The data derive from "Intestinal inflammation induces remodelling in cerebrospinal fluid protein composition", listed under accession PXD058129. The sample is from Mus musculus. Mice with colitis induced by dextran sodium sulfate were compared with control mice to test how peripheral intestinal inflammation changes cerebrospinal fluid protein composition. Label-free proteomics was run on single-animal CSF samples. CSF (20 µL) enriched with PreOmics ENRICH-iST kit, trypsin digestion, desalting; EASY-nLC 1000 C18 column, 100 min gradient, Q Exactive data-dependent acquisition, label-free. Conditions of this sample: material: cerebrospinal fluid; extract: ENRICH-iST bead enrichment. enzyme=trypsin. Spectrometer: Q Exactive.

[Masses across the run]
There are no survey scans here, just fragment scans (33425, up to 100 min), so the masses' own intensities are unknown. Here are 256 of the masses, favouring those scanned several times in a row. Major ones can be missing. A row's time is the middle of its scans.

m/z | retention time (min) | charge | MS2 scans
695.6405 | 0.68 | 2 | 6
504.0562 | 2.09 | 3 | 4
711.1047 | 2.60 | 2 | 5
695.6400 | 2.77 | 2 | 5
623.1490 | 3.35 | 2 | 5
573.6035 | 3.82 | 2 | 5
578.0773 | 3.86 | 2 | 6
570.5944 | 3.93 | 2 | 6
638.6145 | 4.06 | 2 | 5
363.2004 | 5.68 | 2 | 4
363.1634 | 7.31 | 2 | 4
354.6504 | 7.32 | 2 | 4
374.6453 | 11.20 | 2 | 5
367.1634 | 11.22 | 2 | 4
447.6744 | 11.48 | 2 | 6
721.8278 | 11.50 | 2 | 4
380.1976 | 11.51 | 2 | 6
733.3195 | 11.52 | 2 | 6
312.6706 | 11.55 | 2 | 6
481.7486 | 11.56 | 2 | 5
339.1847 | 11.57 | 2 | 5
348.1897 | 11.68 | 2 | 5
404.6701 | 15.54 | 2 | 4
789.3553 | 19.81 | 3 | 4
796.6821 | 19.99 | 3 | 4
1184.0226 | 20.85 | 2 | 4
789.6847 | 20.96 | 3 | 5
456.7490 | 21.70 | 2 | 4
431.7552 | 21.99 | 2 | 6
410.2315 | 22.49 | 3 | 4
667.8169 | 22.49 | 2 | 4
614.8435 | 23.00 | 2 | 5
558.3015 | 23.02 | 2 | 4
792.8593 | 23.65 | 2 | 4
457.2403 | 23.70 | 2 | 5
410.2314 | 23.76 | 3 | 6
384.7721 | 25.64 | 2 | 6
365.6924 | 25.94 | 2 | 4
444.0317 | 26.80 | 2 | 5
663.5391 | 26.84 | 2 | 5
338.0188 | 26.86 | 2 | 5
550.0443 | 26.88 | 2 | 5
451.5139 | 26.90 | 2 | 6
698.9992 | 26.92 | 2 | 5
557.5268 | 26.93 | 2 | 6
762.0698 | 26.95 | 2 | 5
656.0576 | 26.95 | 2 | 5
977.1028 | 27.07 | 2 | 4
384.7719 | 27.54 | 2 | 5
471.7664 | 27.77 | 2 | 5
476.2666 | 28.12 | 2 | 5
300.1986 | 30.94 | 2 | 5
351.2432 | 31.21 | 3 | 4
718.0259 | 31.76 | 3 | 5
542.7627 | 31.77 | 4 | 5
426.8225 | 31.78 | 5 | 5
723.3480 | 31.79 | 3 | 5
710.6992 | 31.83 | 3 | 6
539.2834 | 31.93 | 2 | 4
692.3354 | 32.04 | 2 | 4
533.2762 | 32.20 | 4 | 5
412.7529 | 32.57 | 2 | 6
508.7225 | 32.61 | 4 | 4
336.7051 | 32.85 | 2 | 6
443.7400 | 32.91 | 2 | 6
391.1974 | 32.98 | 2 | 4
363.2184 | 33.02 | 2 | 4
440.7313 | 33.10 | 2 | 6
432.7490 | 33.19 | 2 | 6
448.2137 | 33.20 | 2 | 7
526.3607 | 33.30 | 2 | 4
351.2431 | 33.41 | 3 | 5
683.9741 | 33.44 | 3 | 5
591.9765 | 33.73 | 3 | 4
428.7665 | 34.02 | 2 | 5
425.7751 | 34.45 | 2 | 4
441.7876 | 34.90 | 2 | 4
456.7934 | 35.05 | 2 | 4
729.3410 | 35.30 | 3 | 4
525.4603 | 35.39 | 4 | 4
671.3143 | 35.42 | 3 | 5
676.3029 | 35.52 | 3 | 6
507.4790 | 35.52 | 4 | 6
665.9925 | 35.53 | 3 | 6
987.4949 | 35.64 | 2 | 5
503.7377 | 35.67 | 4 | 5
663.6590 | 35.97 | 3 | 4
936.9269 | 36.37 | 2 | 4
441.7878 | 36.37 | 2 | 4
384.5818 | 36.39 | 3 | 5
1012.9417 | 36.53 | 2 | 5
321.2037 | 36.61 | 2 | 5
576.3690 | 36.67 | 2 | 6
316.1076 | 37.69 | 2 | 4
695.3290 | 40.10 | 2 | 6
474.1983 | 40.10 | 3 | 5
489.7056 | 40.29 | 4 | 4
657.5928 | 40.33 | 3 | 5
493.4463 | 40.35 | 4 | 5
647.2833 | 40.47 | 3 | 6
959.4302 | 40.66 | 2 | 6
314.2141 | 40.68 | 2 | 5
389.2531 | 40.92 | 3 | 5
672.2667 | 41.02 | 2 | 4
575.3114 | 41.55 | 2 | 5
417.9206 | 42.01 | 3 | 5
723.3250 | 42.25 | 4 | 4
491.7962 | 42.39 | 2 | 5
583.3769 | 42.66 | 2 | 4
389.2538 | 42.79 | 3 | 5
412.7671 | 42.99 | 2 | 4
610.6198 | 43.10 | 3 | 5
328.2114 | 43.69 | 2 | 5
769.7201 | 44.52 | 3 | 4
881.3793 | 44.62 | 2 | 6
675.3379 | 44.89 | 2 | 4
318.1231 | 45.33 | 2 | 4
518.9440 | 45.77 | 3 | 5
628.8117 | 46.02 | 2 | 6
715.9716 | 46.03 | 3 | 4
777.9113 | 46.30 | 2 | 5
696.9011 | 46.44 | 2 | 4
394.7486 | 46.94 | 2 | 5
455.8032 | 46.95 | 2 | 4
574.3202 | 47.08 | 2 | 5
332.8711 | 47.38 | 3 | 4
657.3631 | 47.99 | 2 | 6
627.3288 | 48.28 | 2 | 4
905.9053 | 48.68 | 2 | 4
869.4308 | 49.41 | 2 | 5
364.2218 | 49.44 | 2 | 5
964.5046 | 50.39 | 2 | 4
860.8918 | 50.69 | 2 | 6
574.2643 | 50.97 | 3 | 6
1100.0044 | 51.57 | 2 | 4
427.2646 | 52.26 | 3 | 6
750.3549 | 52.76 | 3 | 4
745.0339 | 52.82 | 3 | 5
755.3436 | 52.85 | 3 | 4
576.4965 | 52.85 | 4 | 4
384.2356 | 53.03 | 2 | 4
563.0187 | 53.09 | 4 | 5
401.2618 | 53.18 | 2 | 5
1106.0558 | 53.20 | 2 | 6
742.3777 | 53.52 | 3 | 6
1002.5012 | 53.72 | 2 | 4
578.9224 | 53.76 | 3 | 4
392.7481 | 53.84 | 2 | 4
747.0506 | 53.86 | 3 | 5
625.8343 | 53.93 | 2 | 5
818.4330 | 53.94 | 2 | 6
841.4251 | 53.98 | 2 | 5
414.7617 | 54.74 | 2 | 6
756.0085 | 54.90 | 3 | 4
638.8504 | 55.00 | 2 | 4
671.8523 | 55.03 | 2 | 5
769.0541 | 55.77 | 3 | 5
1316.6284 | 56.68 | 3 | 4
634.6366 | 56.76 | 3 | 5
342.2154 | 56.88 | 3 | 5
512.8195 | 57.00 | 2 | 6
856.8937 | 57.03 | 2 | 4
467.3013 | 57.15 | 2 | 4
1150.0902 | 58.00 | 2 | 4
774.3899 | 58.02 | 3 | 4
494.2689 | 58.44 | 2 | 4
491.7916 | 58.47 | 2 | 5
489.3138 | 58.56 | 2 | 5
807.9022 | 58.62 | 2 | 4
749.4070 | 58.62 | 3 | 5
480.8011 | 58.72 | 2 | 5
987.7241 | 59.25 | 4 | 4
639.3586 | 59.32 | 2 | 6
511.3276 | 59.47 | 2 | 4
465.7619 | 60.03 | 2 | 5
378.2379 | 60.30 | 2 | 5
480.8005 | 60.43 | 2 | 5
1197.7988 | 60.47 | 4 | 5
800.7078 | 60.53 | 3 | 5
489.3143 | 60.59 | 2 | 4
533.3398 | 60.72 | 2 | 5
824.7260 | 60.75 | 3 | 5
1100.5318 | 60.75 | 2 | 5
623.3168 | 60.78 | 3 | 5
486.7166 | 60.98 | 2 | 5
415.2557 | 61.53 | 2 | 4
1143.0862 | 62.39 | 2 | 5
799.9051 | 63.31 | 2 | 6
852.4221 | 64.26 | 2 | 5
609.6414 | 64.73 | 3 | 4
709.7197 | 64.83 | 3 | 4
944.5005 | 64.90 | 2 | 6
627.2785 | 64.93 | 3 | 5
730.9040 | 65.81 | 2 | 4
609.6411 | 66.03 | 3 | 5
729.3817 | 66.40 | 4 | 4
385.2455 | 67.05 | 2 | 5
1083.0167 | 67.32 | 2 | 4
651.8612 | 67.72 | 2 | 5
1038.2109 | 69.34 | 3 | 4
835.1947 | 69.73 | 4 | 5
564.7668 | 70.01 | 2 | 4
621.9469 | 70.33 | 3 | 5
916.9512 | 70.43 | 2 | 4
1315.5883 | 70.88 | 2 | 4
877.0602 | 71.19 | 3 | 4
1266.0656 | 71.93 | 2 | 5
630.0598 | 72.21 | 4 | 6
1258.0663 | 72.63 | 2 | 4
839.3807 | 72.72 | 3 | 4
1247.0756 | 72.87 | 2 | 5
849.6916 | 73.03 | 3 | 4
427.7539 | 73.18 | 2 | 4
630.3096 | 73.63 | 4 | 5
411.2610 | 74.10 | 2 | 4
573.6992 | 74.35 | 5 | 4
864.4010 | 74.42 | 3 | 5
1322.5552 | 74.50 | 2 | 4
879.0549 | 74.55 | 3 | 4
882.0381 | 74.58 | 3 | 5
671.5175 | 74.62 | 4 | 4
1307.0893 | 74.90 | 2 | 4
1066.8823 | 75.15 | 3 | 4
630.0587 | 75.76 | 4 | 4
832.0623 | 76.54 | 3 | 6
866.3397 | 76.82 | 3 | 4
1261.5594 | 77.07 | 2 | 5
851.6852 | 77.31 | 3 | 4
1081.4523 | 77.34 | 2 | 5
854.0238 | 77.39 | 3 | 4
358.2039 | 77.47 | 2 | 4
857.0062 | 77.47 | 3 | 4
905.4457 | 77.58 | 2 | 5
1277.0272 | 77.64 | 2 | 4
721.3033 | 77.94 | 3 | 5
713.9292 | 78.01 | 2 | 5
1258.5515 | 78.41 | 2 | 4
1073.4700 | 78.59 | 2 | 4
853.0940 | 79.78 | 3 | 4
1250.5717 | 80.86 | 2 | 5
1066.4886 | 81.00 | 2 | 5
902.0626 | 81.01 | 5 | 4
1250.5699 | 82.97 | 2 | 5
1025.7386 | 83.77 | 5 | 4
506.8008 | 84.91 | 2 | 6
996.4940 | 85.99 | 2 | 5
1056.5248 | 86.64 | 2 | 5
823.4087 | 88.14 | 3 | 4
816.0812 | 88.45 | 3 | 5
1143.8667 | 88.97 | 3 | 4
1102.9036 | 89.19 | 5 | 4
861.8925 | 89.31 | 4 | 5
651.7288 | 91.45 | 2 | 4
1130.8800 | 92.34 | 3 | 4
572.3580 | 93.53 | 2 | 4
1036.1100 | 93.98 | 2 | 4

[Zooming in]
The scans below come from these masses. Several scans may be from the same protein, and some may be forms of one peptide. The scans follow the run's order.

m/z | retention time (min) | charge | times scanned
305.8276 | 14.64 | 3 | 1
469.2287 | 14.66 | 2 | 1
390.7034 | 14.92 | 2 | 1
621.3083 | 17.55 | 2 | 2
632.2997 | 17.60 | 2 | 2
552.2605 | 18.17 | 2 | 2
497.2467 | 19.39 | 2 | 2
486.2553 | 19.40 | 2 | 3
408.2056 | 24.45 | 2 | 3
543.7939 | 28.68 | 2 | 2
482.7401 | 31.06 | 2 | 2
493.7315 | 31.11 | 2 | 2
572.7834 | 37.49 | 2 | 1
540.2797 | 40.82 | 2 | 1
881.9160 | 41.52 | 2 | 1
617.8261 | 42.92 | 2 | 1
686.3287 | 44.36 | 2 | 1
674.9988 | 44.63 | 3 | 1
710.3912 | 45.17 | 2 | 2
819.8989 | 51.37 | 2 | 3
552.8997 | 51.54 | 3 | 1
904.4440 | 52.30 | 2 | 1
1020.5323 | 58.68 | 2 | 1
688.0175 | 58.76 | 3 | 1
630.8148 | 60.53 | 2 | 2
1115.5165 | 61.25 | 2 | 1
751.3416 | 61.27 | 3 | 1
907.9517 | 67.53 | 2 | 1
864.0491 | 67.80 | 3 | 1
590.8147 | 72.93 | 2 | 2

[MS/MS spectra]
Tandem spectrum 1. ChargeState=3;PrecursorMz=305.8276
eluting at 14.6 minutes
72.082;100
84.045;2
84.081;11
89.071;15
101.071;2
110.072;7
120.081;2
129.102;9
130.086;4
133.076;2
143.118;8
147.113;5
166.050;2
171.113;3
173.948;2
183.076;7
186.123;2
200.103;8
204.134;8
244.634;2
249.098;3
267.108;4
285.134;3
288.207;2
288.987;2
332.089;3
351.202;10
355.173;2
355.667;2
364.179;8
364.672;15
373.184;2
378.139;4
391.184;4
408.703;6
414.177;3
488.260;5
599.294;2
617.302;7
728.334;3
Shortlist:
1. VAQEHFGK - firm
Protein: Serotransferrin (Tf, Q921I1) (or a close relative)
What each peak is:
72.08 imm(V)
364.67 y6-NH3++
84.08 imm(K-NH3)
351.20 y3
129.10 y1-H2O
143.12 a2
204.13 y2
200.10 internal AQ
364.18 y6-H2O++
110.07 imm(H)
617.30 y5
408.70 y7++
147.11 y1
488.26 y4
267.11 internal EH
130.09 y1-NH3
249.10 internal EH-H2O
414.18 internal EHF
728.33 y6-NH3
171.11 b2
285.13 internal HF
599.29 y5-H2O
84.05 imm(E-H2O)
101.07 imm(Q)
186.12 y2-H2O
244.63 y4++
373.18 y6++
120.08 imm(F)

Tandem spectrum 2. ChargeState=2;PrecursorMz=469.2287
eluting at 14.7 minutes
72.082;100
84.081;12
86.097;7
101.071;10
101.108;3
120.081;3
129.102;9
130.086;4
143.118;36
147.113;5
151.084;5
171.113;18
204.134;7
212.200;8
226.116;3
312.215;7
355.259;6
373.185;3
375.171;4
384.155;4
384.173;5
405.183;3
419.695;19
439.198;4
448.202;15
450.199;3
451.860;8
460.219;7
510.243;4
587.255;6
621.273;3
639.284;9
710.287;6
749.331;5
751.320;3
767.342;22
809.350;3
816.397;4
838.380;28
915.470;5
Compared with scan 1, this peptide measures about 21.98 Da heavier. Shared peaks include that scan's b2, y1 and y2. Shifted by that mass, divided by the ion's charge: that scan's y5 to 639.28, y6++ to 384.17, y7++ to 419.70.
Shortlist:
1. VAQEHFGK plus a sodium ion in place of a proton (+21.982 Da), site not determined - good
Protein: Serotransferrin (Tf, Q921I1) (or a close relative)
What each peak is:
72.08 imm(V)
143.12 a2
838.38 y7
767.34 y6
419.70 y7++
171.11 b2
84.08 imm(K-NH3)
101.07 imm(Q)
639.28 y5
129.10 y1-H2O
460.22 prec-H2O++
204.13 y2
587.26 b5
749.33 y6-H2O
384.17 y6++
147.11 y1
130.09 y1-NH3
375.17 y6-H2O++
450.20 b4
120.08 imm(F)
101.11 imm(K)
621.27 y5-H2O

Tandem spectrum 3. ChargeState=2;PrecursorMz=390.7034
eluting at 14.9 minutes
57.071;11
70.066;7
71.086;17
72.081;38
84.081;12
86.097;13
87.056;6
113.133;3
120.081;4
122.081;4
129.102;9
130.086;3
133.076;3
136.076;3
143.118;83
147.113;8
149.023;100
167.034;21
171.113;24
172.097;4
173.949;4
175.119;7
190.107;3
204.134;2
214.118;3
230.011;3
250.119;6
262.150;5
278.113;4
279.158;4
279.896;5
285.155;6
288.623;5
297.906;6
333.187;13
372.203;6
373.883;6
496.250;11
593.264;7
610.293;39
Shortlist:
1. AVNYASR - firm
Protein: Inter alpha-trypsin inhibitor, heavy chain 4 (Itih4, A6X935)
What each peak is:
143.12 a2
610.29 y5
72.08 imm(V)
171.11 b2
333.19 y3
496.25 y4
593.26 y5-NH3
175.12 y1
87.06 imm(N)
250.12 internal NY-CO
285.16 b3
262.15 y2
278.11 internal NY
214.12 internal VN
136.08 imm(Y)

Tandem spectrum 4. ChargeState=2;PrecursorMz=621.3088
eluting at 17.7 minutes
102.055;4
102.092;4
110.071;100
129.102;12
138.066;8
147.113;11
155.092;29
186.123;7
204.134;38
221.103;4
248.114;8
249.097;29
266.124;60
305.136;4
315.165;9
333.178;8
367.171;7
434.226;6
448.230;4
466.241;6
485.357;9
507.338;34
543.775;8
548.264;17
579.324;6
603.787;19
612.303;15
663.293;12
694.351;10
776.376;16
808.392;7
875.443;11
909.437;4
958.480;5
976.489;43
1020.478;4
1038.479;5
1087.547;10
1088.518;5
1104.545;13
Shortlist:
1. HQTVLDNTEGK - firm
Protein: Serotransferrin (Tf, Q921I1)
What each peak is:
110.07 imm(H)
266.12 b2
976.49 y9
204.13 y2
249.10 b2-NH3
548.26 y5
776.38 y7
612.30 prec-H2O++
1104.55 y10
129.10 y1-H2O
663.29 y6
875.44 y8
147.11 y1
694.35 b6
315.17 y3-H2O
543.78 y10-H2O++
333.18 y3
248.11 b2-H2O
808.39 b7
186.12 y2-H2O
367.17 b3
434.23 y4
579.32 b5
466.24 b4
958.48 y9-H2O
1038.48 b9
909.44 b8
102.06 imm(E)
1020.48 b9-H2O
448.23 b4-H2O

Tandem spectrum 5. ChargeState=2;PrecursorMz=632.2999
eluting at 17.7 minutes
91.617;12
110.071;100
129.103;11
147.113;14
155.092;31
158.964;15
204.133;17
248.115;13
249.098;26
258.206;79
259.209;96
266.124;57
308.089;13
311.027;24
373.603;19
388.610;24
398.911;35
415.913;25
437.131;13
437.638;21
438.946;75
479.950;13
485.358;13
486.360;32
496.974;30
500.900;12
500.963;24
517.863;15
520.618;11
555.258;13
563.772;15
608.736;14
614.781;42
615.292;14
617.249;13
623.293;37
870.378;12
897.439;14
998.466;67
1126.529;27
Relative to scan 4, this peptide measures about 21.98 Da heavier. Recurring here: scan 4's b2, y1 and y2. Shifted by that mass: that scan's y8 to 897.44, y9 to 998.47, y10 to 1126.53.
Shortlist:
1. HQTVLDNTEGK plus a sodium ion in place of a proton (+21.982 Da), site not determined - good
Protein: Serotransferrin (Tf, Q921I1)
What each peak is:
110.07 imm(H)
998.47 y9
266.12 b2
623.29 prec-H2O++
1126.53 y10
249.10 b2-NH3
204.13 y2
563.77 y10++
147.11 y1
897.44 y8
248.12 b2-H2O
555.26 y10-NH3++
129.10 y1-H2O

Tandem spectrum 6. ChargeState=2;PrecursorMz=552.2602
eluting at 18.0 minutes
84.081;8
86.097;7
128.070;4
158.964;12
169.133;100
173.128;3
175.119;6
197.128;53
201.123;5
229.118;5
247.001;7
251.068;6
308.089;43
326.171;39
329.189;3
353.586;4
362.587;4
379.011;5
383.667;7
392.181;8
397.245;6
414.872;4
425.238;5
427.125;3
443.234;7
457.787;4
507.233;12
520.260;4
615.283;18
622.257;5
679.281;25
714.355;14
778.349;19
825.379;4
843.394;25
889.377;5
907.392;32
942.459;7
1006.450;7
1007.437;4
Shortlist:
1. PVEVGDGM[+15.9949]QR - firm
Protein: Inter alpha-trypsin inhibitor, heavy chain 4 (Itih4, A6X935)
What each peak is:
169.13 a2
197.13 b2
326.17 b3
907.39 y8
679.28 y6
843.39 y8-CH4SO
778.35 y7
615.28 y6-CH4SO
714.36 y7-CH4SO
507.23 y4
443.23 y4-CH4SO
1006.45 y9
942.46 y9-CH4SO
397.25 a4
175.12 y1
889.38 y8-H2O
425.24 b4
229.12 internal VE
622.26 y5
201.12 internal VE-CO
520.26 prec-CH4SO++

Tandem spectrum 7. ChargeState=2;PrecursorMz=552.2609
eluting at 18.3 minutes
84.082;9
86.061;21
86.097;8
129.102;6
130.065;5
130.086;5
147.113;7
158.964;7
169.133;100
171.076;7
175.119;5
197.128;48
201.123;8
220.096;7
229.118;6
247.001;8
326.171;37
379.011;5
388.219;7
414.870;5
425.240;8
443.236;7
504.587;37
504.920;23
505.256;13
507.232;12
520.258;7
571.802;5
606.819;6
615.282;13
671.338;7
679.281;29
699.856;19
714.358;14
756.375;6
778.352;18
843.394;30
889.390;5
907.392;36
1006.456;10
The same precursor as scan 6 and at about the same time. The peaks in common include that scan's b3, b4, y1, y4, y6, y7, y8 and y9.
Shortlist:
1. PVEVGDGM[+15.9949]QR - firm
Protein: Inter alpha-trypsin inhibitor, heavy chain 4 (Itih4, A6X935)
What each peak is:
169.13 a2
197.13 b2
326.17 b3
907.39 y8
843.39 y8-CH4SO
679.28 y6
778.35 y7
615.28 y6-CH4SO
507.23 y4
1006.46 y9
425.24 b4
201.12 internal VE-CO
443.24 y4-CH4SO
520.26 prec-CH4SO++
229.12 internal VE
175.12 y1
889.39 y8-H2O

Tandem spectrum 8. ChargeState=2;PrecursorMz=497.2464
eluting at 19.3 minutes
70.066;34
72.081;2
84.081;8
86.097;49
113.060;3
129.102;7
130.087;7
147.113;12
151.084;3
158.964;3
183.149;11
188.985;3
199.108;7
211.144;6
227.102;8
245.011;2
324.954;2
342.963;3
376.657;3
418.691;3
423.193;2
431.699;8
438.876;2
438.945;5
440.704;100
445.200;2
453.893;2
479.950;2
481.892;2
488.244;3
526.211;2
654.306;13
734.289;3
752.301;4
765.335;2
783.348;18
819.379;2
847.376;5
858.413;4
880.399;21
Shortlist:
1. LPEGTTPEK + a sodium ion in place of a proton (+21.982 Da) (site open) - tentative
Protein: Serotransferrin (Tf, Q921I1), if the peptide is right
What each peak is:
440.70 y8++
86.10 imm(L/I)
70.07 imm(P)
880.40 y8
783.35 y7
147.11 y1
183.15 a2
431.70 y8-H2O++
84.08 imm(K-NH3)
227.10 internal PE
130.09 y1-NH3
129.10 y1-H2O
199.11 internal TP
211.14 b2
847.38 b8
488.24 prec-H2O++
819.38 a8
765.34 y7-H2O

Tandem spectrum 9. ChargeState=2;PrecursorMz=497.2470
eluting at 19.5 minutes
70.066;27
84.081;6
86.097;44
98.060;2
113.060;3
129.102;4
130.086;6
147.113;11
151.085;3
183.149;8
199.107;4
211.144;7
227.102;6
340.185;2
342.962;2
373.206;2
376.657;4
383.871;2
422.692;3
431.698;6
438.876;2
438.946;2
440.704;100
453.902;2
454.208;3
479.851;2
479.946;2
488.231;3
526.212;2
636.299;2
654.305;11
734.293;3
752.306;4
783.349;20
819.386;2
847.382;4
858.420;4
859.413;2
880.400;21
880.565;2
Shortlist:
1. LPEGTTPEK, carrying a sodium ion in place of a proton (+21.982 Da) at an undetermined site - good
Protein: Serotransferrin (Tf, Q921I1)
What each peak is:
440.70 y8++
86.10 imm(L/I)
70.07 imm(P)
880.40 y8
783.35 y7
654.31 y6
147.11 y1
183.15 a2
211.14 b2
227.10 internal PE
431.70 y8-H2O++
84.08 imm(K-NH3)
130.09 y1-NH3
199.11 internal TP
129.10 y1-H2O
847.38 b8
819.39 a8
636.30 y6-H2O
340.19 b3

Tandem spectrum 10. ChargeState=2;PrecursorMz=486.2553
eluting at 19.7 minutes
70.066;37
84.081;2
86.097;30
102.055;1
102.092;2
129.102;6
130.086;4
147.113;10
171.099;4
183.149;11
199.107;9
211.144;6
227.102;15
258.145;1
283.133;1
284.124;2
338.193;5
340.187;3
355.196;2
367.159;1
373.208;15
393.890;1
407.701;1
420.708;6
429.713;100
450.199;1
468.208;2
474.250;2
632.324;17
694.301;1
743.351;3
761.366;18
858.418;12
Compared with scan 9, this peptide measures about 21.98 Da lighter. Recurring here: that scan's b2, b3 and y1. Moved by the same mass, divided by the ion's charge: that scan's y6 to 632.32, y7 to 761.37, y8 to 858.42, y8++ to 429.71.
Shortlist:
1. LPEGTTPEK - firm
Protein: Serotransferrin (Tf, Q921I1)
What each peak is:
429.71 y8++
70.07 imm(P)
86.10 imm(L/I)
761.37 y7
632.32 y6
227.10 internal PE
373.21 y3
858.42 y8
183.15 a2
147.11 y1
199.11 internal TP
420.71 y8-H2O++
211.14 b2
129.10 y1-H2O
130.09 y1-NH3
743.35 y7-H2O
340.19 b3
84.08 imm(K-NH3)
474.25 y4
284.12 internal PEG
355.20 y3-H2O
102.06 imm(E)
258.15 y2-H2O

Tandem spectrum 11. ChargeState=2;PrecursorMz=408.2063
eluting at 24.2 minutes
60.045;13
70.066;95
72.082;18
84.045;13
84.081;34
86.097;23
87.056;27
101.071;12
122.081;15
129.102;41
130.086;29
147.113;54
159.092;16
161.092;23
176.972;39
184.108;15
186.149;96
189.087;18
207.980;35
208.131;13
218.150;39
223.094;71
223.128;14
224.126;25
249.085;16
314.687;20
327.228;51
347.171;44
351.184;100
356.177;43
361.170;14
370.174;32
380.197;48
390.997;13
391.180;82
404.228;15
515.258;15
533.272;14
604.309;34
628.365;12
Shortlist:
1. NPAEWAK - firm
Protein: Serotransferrin (Tf, Q921I1)
What each peak is:
351.18 y6++
70.07 imm(P)
147.11 y1
129.10 y1-H2O
218.15 y2
604.31 y5
84.08 imm(K-NH3)
130.09 y1-NH3
87.06 a1
159.09 imm(W)
184.11 a2
404.23 y3
515.26 y4-H2O
533.27 y4
84.05 imm(E-H2O)

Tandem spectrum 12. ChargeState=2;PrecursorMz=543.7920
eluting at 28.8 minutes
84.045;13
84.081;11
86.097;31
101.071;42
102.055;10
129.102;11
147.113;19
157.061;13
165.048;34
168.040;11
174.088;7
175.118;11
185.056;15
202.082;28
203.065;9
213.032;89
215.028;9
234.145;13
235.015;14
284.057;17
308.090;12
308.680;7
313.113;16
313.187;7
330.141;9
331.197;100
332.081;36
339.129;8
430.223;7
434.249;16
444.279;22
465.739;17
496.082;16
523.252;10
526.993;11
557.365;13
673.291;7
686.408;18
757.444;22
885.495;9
Shortlist:
1. SNQAELLPSK - firm
Protein: Inter alpha-trypsin inhibitor, heavy chain 4 (Itih4, A6X935)
What each peak is:
331.20 y3
101.07 imm(Q)
86.10 imm(L/I)
202.08 b2
444.28 y4
757.44 y7
147.11 y1
686.41 y6
313.11 b3-NH3
434.25 y8-H2O++
185.06 b2-NH3
234.15 y2
84.05 imm(E-H2O)
557.37 y5
129.10 y1-H2O
84.08 imm(K-NH3)
102.06 imm(E)
330.14 b3
885.50 y8
313.19 y3-H2O
174.09 a2

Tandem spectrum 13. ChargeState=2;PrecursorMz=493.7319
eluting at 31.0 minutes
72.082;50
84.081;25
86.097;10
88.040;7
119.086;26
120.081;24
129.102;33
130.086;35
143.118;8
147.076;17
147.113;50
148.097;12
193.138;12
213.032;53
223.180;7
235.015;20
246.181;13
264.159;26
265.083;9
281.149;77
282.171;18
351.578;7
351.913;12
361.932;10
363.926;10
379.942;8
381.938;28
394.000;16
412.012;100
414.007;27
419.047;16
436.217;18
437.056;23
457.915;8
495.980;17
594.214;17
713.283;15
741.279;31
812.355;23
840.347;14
Shortlist:
1. DGGGDVAFVK, carrying a sodium ion in place of a proton (+21.982 Da) at an undetermined site - tentative
Protein: Serotransferrin (Tf, Q921I1), if the peptide is right
What each peak is:
72.08 imm(V)
147.11 y1
130.09 y1-NH3
129.10 y1-H2O
741.28 b8
84.08 imm(K-NH3)
120.08 imm(F)
812.36 a9
436.22 y9++
594.21 b7
713.28 a8
840.35 b9
246.18 y2
88.04 a1

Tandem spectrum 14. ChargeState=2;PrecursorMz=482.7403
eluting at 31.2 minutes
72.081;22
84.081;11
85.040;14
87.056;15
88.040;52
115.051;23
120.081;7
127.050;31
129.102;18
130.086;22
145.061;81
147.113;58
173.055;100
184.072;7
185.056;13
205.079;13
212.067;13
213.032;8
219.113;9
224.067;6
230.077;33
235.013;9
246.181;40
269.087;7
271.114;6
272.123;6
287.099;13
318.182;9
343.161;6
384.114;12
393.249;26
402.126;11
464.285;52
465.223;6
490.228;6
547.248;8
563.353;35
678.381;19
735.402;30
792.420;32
Shortlist:
1. DGGGDVAFVK - firm
Protein: Serotransferrin (Tf, Q921I1)
What each peak is:
173.06 b2
145.06 a2
147.11 y1
464.29 y4
88.04 a1
246.18 y2
563.35 y5
230.08 b3
792.42 y8
735.40 y7
393.25 y3
115.05 internal GG
130.09 y1-NH3
72.08 imm(V)
678.38 y6
129.10 y1-H2O
87.06 internal GG-CO
287.10 b4
212.07 b3-H2O
384.11 b5-H2O
402.13 b5
84.08 imm(K-NH3)
219.11 internal AF
318.18 internal VAF
120.08 imm(F)
269.09 b4-H2O
343.16 internal GDVA
272.12 internal GDV

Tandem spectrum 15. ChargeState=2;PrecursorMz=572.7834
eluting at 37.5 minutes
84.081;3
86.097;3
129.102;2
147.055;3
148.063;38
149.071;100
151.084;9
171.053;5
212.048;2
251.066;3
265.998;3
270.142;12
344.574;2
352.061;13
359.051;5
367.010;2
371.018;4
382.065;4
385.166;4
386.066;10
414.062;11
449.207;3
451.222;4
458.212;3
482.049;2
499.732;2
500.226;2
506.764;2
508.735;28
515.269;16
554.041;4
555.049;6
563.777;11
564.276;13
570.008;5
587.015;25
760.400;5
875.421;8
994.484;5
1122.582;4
Shortlist:
1. DLLFRDDTK plus a sodium ion in place of a proton (+21.982 Da), site not determined - speculative
Protein: Serotransferrin (Tf, Q921I1), if the peptide is right
What each peak is:
515.27 y8++
564.28 prec-NH3++
563.78 prec-H2O++
760.40 b6
385.17 y3
449.21 b7++
84.08 imm(K-NH3)
86.10 imm(L/I)
129.10 y1-H2O
499.73 b8++
506.76 y8-NH3++

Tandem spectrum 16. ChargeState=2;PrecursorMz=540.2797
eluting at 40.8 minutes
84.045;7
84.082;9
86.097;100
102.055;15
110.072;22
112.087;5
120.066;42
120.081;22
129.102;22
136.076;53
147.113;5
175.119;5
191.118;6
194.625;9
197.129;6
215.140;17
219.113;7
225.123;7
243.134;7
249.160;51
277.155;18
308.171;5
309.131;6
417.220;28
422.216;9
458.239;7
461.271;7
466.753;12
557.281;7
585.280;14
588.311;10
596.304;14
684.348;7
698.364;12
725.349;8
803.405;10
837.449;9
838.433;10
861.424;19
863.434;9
Shortlist:
1. LYLGHNYVT - good
Protein: Serotransferrin (Tf, Q921I1)
What each peak is:
86.10 imm(L/I)
136.08 imm(Y)
249.16 a2
120.07 y1
110.07 imm(H)
861.42 b7
277.16 b2
102.06 y1-H2O
698.36 b6
803.41 y7
422.22 b7-H2O++
309.13 internal GHN
308.17 internal LGH

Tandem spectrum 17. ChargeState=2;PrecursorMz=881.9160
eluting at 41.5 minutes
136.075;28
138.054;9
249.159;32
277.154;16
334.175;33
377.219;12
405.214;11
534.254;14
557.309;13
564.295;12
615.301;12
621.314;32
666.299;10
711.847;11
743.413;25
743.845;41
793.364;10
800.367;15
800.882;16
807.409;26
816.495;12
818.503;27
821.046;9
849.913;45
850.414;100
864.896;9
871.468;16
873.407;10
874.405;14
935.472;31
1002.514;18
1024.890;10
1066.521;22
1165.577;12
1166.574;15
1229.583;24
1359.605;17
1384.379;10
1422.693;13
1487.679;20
Shortlist:
1. YLGAEYMQSVGNM[+15.9949]RK - firm
Protein: Serotransferrin (Tf, Q921I1)
What each peak is:
849.91 prec-CH4SO++
743.85 y13++
334.18 b3
249.16 a2
621.31 y5
935.47 y8
136.08 imm(Y)
807.41 y7
743.41 y7-CH4SO
1229.58 y10
1066.52 y9
1002.51 y9-CH4SO
277.15 b2
1166.57 y10-CH4SO isotope
534.25 b5
1165.58 y10-CH4SO
377.22 a4
564.30 y4
615.30 y10++
711.85 y13-CH4SO++
405.21 b4
873.41 prec-NH3++

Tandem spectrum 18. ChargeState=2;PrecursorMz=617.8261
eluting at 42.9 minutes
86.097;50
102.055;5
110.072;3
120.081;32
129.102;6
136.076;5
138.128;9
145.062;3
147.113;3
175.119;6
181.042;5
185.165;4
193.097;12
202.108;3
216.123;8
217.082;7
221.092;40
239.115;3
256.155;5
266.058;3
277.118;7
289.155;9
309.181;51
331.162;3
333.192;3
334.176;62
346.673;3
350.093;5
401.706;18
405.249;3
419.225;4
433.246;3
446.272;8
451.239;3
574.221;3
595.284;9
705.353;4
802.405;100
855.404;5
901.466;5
Shortlist:
1. GYLVPSGDLSAR - firm
Protein: Latent-transforming growth factor beta-binding protein 4 (Ltbp4, Q8K4G1)
What each peak is:
802.41 y8
334.18 b3
86.10 imm(L/I)
221.09 b2
401.71 y8++
193.10 a2
446.27 y4
175.12 y1
136.08 imm(Y)
901.47 y9
705.35 y7
451.24 y9++
405.25 a4
145.06 internal SG
433.25 b4
333.19 y3

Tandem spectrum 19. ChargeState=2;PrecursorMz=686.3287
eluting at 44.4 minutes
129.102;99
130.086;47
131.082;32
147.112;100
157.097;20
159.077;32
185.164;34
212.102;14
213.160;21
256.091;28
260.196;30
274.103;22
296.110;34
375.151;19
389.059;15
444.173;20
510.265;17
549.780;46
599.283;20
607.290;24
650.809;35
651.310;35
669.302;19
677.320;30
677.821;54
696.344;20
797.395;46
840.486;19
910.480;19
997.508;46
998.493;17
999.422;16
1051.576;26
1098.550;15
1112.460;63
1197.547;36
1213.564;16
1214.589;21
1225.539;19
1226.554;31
Shortlist: unidentified

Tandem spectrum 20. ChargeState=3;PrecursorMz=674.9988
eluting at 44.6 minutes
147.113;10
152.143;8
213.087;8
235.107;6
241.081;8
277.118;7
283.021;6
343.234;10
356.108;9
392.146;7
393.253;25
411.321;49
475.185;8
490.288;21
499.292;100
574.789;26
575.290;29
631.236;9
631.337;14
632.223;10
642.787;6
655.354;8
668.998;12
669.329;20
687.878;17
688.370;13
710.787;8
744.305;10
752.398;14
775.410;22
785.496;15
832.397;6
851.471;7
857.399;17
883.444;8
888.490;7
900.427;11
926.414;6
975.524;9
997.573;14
Shortlist:
1. QEDFELLC[+47.9847]PDGTRKPVK - good
Protein: Serotransferrin (Tf, Q921I1)
What each peak is:
499.29 y9++
575.29 y10++ isotope
574.79 y10++
393.25 y7++
490.29 y9-H2O++
669.33 prec-NH3+++
857.40 b7-H2O
687.88 y12++
785.50 y7
752.40 y13++
631.34 y11++
997.57 y9
669.00 prec-H2O+++
343.23 y3
147.11 y1
632.22 b5-NH3
356.11 b3-NH3
631.24 b5-H2O
883.44 y15++
241.08 b2-NH3
655.35 internal PDGTRK
213.09 internal PD
277.12 internal FE
392.15 internal EDF

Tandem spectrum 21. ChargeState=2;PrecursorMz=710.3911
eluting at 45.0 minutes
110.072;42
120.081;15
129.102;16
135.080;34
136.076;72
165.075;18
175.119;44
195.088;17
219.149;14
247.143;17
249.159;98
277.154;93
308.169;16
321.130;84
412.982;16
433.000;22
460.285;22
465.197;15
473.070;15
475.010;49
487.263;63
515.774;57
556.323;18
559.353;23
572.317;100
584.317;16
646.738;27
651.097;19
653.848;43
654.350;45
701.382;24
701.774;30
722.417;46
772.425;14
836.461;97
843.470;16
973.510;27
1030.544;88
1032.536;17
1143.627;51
Compared with scan 16, the neutral mass is about 340.22 Da heavier. Recurring here: scan 16's b2. Moved by the same mass: scan 16's y1 to 460.29 (y4 here), y7 to 1143.63 (y10 here).
Shortlist:
1. LYLGHNYVTAIR - firm
Protein: Serotransferrin (Tf, Q921I1)
What each peak is:
572.32 y10++
249.16 a2
836.46 y7
277.15 b2
1030.54 y9
136.08 imm(Y)
487.26 y8++
515.77 y9++
1143.63 y10
722.42 y6
654.35 y11++ isotope
175.12 y1
653.85 y11++
110.07 imm(H)
973.51 y8
701.38 prec-H2O++
559.35 y5
460.29 y4
556.32 a5
195.09 internal GH
308.17 internal LGH
584.32 b5

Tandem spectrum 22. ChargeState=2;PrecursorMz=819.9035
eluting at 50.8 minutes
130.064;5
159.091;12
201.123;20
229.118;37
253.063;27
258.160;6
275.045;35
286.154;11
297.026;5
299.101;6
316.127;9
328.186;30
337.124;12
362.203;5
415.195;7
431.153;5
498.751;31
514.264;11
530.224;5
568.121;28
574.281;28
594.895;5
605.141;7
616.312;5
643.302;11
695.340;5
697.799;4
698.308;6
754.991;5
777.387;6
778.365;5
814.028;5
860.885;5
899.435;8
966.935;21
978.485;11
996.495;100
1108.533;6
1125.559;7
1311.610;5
Shortlist:
1. DIVWEPPVEPDNTK - firm
Protein: Inter alpha-trypsin inhibitor, heavy chain 4 (Itih4, A6X935)
What each peak is:
996.50 y9
229.12 b2
498.75 y9++
328.19 b3
574.28 y5
201.12 a2
159.09 imm(W)
514.26 b4
643.30 b5
286.15 internal VW
978.49 y9-H2O
316.13 internal WE
899.44 y8
415.20 internal VWE
258.16 internal VW-CO
1311.61 y11
362.20 y3

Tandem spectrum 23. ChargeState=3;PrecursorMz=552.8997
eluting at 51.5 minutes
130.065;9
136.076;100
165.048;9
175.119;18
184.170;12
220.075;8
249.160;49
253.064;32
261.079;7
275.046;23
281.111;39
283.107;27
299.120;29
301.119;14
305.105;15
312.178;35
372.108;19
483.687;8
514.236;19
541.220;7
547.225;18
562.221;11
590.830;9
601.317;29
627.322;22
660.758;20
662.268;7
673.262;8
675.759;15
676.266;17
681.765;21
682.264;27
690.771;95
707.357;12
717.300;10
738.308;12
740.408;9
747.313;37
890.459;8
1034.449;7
Shortlist: no peptide assigned

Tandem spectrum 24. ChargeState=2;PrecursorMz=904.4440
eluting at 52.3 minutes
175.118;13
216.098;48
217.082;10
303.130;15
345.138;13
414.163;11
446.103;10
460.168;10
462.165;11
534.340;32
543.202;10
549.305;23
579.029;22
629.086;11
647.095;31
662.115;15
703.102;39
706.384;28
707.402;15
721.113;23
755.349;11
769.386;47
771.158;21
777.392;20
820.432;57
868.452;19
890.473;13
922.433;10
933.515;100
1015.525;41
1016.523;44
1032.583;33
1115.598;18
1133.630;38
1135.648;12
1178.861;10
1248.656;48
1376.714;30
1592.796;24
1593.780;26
Shortlist:
1. SQSEQDTVLNGDFIVR - firm
Protein: Inter alpha-trypsin inhibitor, heavy chain 4 (Itih4, A6X935)
What each peak is:
933.52 y8
820.43 y7
1248.66 y11
216.10 b2
1133.63 y10
1032.58 y9
534.34 y4
1376.71 y12
706.38 y6
1592.80 y14
303.13 b3
345.14 internal QSE
175.12 y1
414.16 b4-H2O
217.08 internal SE
460.17 internal SEQD
543.20 b5-NH3

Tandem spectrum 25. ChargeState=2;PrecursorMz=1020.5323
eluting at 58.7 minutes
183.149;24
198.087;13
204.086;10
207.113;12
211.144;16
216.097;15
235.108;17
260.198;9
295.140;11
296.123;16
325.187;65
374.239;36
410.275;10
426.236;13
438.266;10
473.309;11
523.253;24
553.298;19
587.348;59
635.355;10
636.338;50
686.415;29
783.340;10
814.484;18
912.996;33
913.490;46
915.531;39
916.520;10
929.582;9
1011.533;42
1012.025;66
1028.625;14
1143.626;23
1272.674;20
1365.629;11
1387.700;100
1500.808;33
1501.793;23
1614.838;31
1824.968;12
Shortlist:
1. QSPINIDEDLTQVNVNLK - firm
Protein: Receptor-type tyrosine-protein phosphatase zeta (Ptprz1, B9EKR1)
What each peak is:
1387.70 y12
1012.03 prec-NH3++
325.19 internal PIN
587.35 y5
636.34 b6-NH3
913.49 y16++ isotope
1011.53 prec-H2O++
915.53 y8
374.24 y3
1500.81 y13
913.00 y16++
1614.84 y14
686.42 y6
523.25 b5-NH3
183.15 internal PI-CO
1143.63 y10
1272.67 y11
553.30 internal PINID
814.48 y7
211.14 internal PI
296.12 b3-NH3
216.10 b2
1028.63 y9
198.09 b2-H2O
426.24 b4
1824.97 y16
473.31 y4
295.14 b3-H2O
635.36 b6-H2O
260.20 y2

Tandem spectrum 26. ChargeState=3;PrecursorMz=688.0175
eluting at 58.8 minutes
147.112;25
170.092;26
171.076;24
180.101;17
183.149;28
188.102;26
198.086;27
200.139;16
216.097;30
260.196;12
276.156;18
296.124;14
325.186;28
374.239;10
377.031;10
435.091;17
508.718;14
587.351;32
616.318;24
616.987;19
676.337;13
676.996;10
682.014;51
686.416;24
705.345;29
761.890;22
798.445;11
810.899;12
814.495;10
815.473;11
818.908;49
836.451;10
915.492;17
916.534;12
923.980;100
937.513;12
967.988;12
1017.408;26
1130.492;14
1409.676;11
Shortlist: none found

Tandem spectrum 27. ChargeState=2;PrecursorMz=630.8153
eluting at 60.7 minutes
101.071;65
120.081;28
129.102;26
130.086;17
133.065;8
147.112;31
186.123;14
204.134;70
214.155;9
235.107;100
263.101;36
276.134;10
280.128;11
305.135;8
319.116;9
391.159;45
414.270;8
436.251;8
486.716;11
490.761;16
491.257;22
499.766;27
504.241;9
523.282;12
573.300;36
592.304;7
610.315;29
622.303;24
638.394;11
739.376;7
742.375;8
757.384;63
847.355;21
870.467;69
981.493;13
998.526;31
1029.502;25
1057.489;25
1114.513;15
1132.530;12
Shortlist: none found

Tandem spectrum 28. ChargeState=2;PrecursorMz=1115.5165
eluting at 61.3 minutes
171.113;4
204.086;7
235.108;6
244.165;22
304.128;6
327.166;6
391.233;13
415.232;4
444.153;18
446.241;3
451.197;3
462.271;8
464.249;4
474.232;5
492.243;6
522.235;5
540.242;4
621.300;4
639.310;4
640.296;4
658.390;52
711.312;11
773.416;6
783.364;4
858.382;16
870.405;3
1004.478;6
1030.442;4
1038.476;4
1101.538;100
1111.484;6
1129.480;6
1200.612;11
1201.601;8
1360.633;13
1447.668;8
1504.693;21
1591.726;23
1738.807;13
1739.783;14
Shortlist:
1. AVSSFFSGSC[+57.0215]VPC[+57.0215]ADPVAFPK - firm
Protein: Serotransferrin (Tf, Q921I1)
What each peak is:
1101.54 y10
658.39 y6
1591.73 y15
244.17 y2
1504.69 y14
444.15 internal PC[+57.0215]AD
391.23 y3
1360.63 y12
1738.81 y16
1200.61 y11
462.27 y4
1447.67 y13
492.24 b5
327.17 b4-H2O
773.42 y7
1111.48 b11-H2O
235.11 internal SF
1129.48 b11
1004.48 y9
474.23 b5-H2O
171.11 b2
621.30 b6-H2O
639.31 b6
783.36 b8
464.25 a5
415.23 internal PVAF
1030.44 b10
870.41 b9

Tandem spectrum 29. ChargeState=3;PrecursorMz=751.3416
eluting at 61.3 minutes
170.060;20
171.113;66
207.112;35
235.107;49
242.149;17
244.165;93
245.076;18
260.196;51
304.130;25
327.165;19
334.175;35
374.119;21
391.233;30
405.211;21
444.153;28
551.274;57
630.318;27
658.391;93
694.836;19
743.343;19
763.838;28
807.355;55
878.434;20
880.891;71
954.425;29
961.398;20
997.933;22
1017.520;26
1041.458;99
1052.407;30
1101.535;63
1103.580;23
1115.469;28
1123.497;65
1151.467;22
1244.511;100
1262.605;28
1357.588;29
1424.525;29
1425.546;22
Shortlist: no confident match

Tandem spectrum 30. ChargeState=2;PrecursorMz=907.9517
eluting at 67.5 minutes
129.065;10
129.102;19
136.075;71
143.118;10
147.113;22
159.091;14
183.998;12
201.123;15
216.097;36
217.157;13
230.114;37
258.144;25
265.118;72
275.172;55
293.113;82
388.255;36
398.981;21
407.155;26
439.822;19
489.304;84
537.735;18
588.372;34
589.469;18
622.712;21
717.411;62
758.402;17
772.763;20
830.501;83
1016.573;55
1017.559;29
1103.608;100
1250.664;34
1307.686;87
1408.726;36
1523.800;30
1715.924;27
Shortlist:
1. YENTGFSWLEVTIQK - firm
Protein: Inter alpha-trypsin inhibitor, heavy chain 4 (Itih4, A6X935)
What each peak is:
1103.61 y9
1307.69 y11
489.30 y4
830.50 y7
293.11 b2
265.12 a2
136.08 imm(Y)
717.41 y6
275.17 y2
1016.57 y8
1408.73 y12
388.26 y3
216.10 internal NT
1250.66 y10
588.37 y5
407.16 b3
258.14 y2-NH3
147.11 y1
129.10 y1-H2O
201.12 internal VT
159.09 imm(W)

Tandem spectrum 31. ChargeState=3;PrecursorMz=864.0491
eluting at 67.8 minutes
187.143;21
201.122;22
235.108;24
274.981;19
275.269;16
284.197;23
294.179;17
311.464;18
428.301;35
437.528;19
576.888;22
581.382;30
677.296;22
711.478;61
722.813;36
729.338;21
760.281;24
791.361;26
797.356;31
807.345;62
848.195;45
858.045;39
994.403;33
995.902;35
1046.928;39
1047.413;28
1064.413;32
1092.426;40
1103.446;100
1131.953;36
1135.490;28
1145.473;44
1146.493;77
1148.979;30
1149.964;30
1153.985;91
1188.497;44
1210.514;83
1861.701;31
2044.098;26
Shortlist:
1. AVLTSQETLFGGSDC[+57.0215]TGNFC[+57.0215]LFK plus a potassium ion in place of a proton (+37.956 Da), site not determined - tentative
Protein: Serotransferrin (Tf, Q921I1), if the peptide is right
What each peak is:
1103.45 y19++
1153.99 y20++
1210.51 y21++
1146.49 y9
807.35 y21+++
1145.47 y20-NH3++
858.05 prec-H2O+++
995.90 y17++
284.20 b3
294.18 y2

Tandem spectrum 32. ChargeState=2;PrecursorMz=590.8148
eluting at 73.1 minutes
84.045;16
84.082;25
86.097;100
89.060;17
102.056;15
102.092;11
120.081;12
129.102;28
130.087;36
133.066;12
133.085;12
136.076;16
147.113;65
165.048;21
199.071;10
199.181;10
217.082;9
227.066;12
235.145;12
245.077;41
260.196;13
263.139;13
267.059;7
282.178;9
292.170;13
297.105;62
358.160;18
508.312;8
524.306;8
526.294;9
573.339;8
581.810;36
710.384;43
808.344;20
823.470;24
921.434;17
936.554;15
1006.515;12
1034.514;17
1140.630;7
Shortlist:
1. EDLIWEILK and a sodium ion in place of a proton (+21.982 Da), position not fixed by the fragments - good
Protein: Serotransferrin (Tf, Q921I1)
What each peak is:
86.10 imm(L/I)
147.11 y1
710.38 y5
245.08 b2
130.09 y1-NH3
581.81 prec-H2O++
129.10 y1-H2O
84.08 imm(K-NH3)
823.47 y6
808.34 b6
358.16 b3
1034.51 b8
921.43 b7
84.05 imm(E-H2O)
936.55 y7
102.06 a1
260.20 y2
227.07 b2-H2O
526.29 y8++
217.08 a2
524.31 y4

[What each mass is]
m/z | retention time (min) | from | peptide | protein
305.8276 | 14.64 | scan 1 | VAQEHFGK | Tf (or a close relative)
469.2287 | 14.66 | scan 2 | VAQEHFGK with a sodium ion in place of a proton (+21.982 Da) (unlocalised) | Tf (or a close relative)
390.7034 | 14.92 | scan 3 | AVNYASR | Itih4
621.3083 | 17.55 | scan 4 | HQTVLDNTEGK | Tf
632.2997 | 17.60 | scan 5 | HQTVLDNTEGK with a sodium ion in place of a proton (+21.982 Da) (unlocalised) | Tf
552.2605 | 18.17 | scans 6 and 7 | PVEVGDGM[+15.9949]QR | Itih4
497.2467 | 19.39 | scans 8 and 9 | LPEGTTPEK with a sodium ion in place of a proton (+21.982 Da) (unlocalised) | Tf
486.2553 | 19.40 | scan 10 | LPEGTTPEK | Tf
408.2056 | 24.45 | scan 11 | NPAEWAK | Tf
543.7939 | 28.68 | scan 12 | SNQAELLPSK | Itih4
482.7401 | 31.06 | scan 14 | DGGGDVAFVK | Tf
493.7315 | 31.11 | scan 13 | DGGGDVAFVK with a sodium ion in place of a proton (+21.982 Da); the site is not settled (only a guess) | Tf, if the peptide is right
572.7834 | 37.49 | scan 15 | DLLFRDDTK plus a sodium ion in place of a proton (+21.982 Da), site not determined (only a guess) | Tf, if the peptide is right
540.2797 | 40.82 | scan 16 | LYLGHNYVT | Tf
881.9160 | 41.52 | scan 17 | YLGAEYMQSVGNM[+15.9949]RK | Tf
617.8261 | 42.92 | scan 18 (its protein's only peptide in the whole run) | GYLVPSGDLSAR | Ltbp4 (rests on one peptide)
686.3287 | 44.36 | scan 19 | not assigned | -
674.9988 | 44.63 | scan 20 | QEDFELLC[+47.9847]PDGTRKPVK | Tf
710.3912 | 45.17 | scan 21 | LYLGHNYVTAIR | Tf
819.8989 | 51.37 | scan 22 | DIVWEPPVEPDNTK | Itih4
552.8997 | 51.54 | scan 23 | not assigned | -
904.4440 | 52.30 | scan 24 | SQSEQDTVLNGDFIVR | Itih4
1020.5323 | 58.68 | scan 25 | QSPINIDEDLTQVNVNLK | Ptprz1
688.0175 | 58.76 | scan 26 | not assigned | -
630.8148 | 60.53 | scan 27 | not assigned | -
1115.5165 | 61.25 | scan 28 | AVSSFFSGSC[+57.0215]VPC[+57.0215]ADPVAFPK | Tf
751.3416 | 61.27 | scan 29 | not assigned | -
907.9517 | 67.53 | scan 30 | YENTGFSWLEVTIQK | Itih4
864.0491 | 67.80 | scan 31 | AVLTSQETLFGGSDC[+57.0215]TGNFC[+57.0215]LFK, carrying a potassium ion in place of a proton (+37.956 Da) at an undetermined site (only a guess) | Tf, if the peptide is right
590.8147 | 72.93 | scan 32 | EDLIWEILK + a sodium ion in place of a proton (+21.982 Da) (site open) | Tf

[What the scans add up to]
- Scans 1, 2, 4, 5, 9, 10, 11, 14, 16, 17, 20, 21, 28 and 32: 11 peptides of Serotransferrin (Tf, Q921I1). These scans cover residues 168-188, 216-225, 279-295, 332-343, 555-572, 576-592 and 659-682 of its 697 residues. 1 of the peptides could also come from a close relative. Scans 8, 13, 15 and 31 may belong here too.
- Scans 3, 6, 7, 12, 22, 24 and 30: 6 peptides of Inter alpha-trypsin inhibitor, heavy chain 4 (Itih4, A6X935). These scans cover residues 225-240, 337-343, 366-375, 608-617, 787-801 and 893-906 of its 942 residues.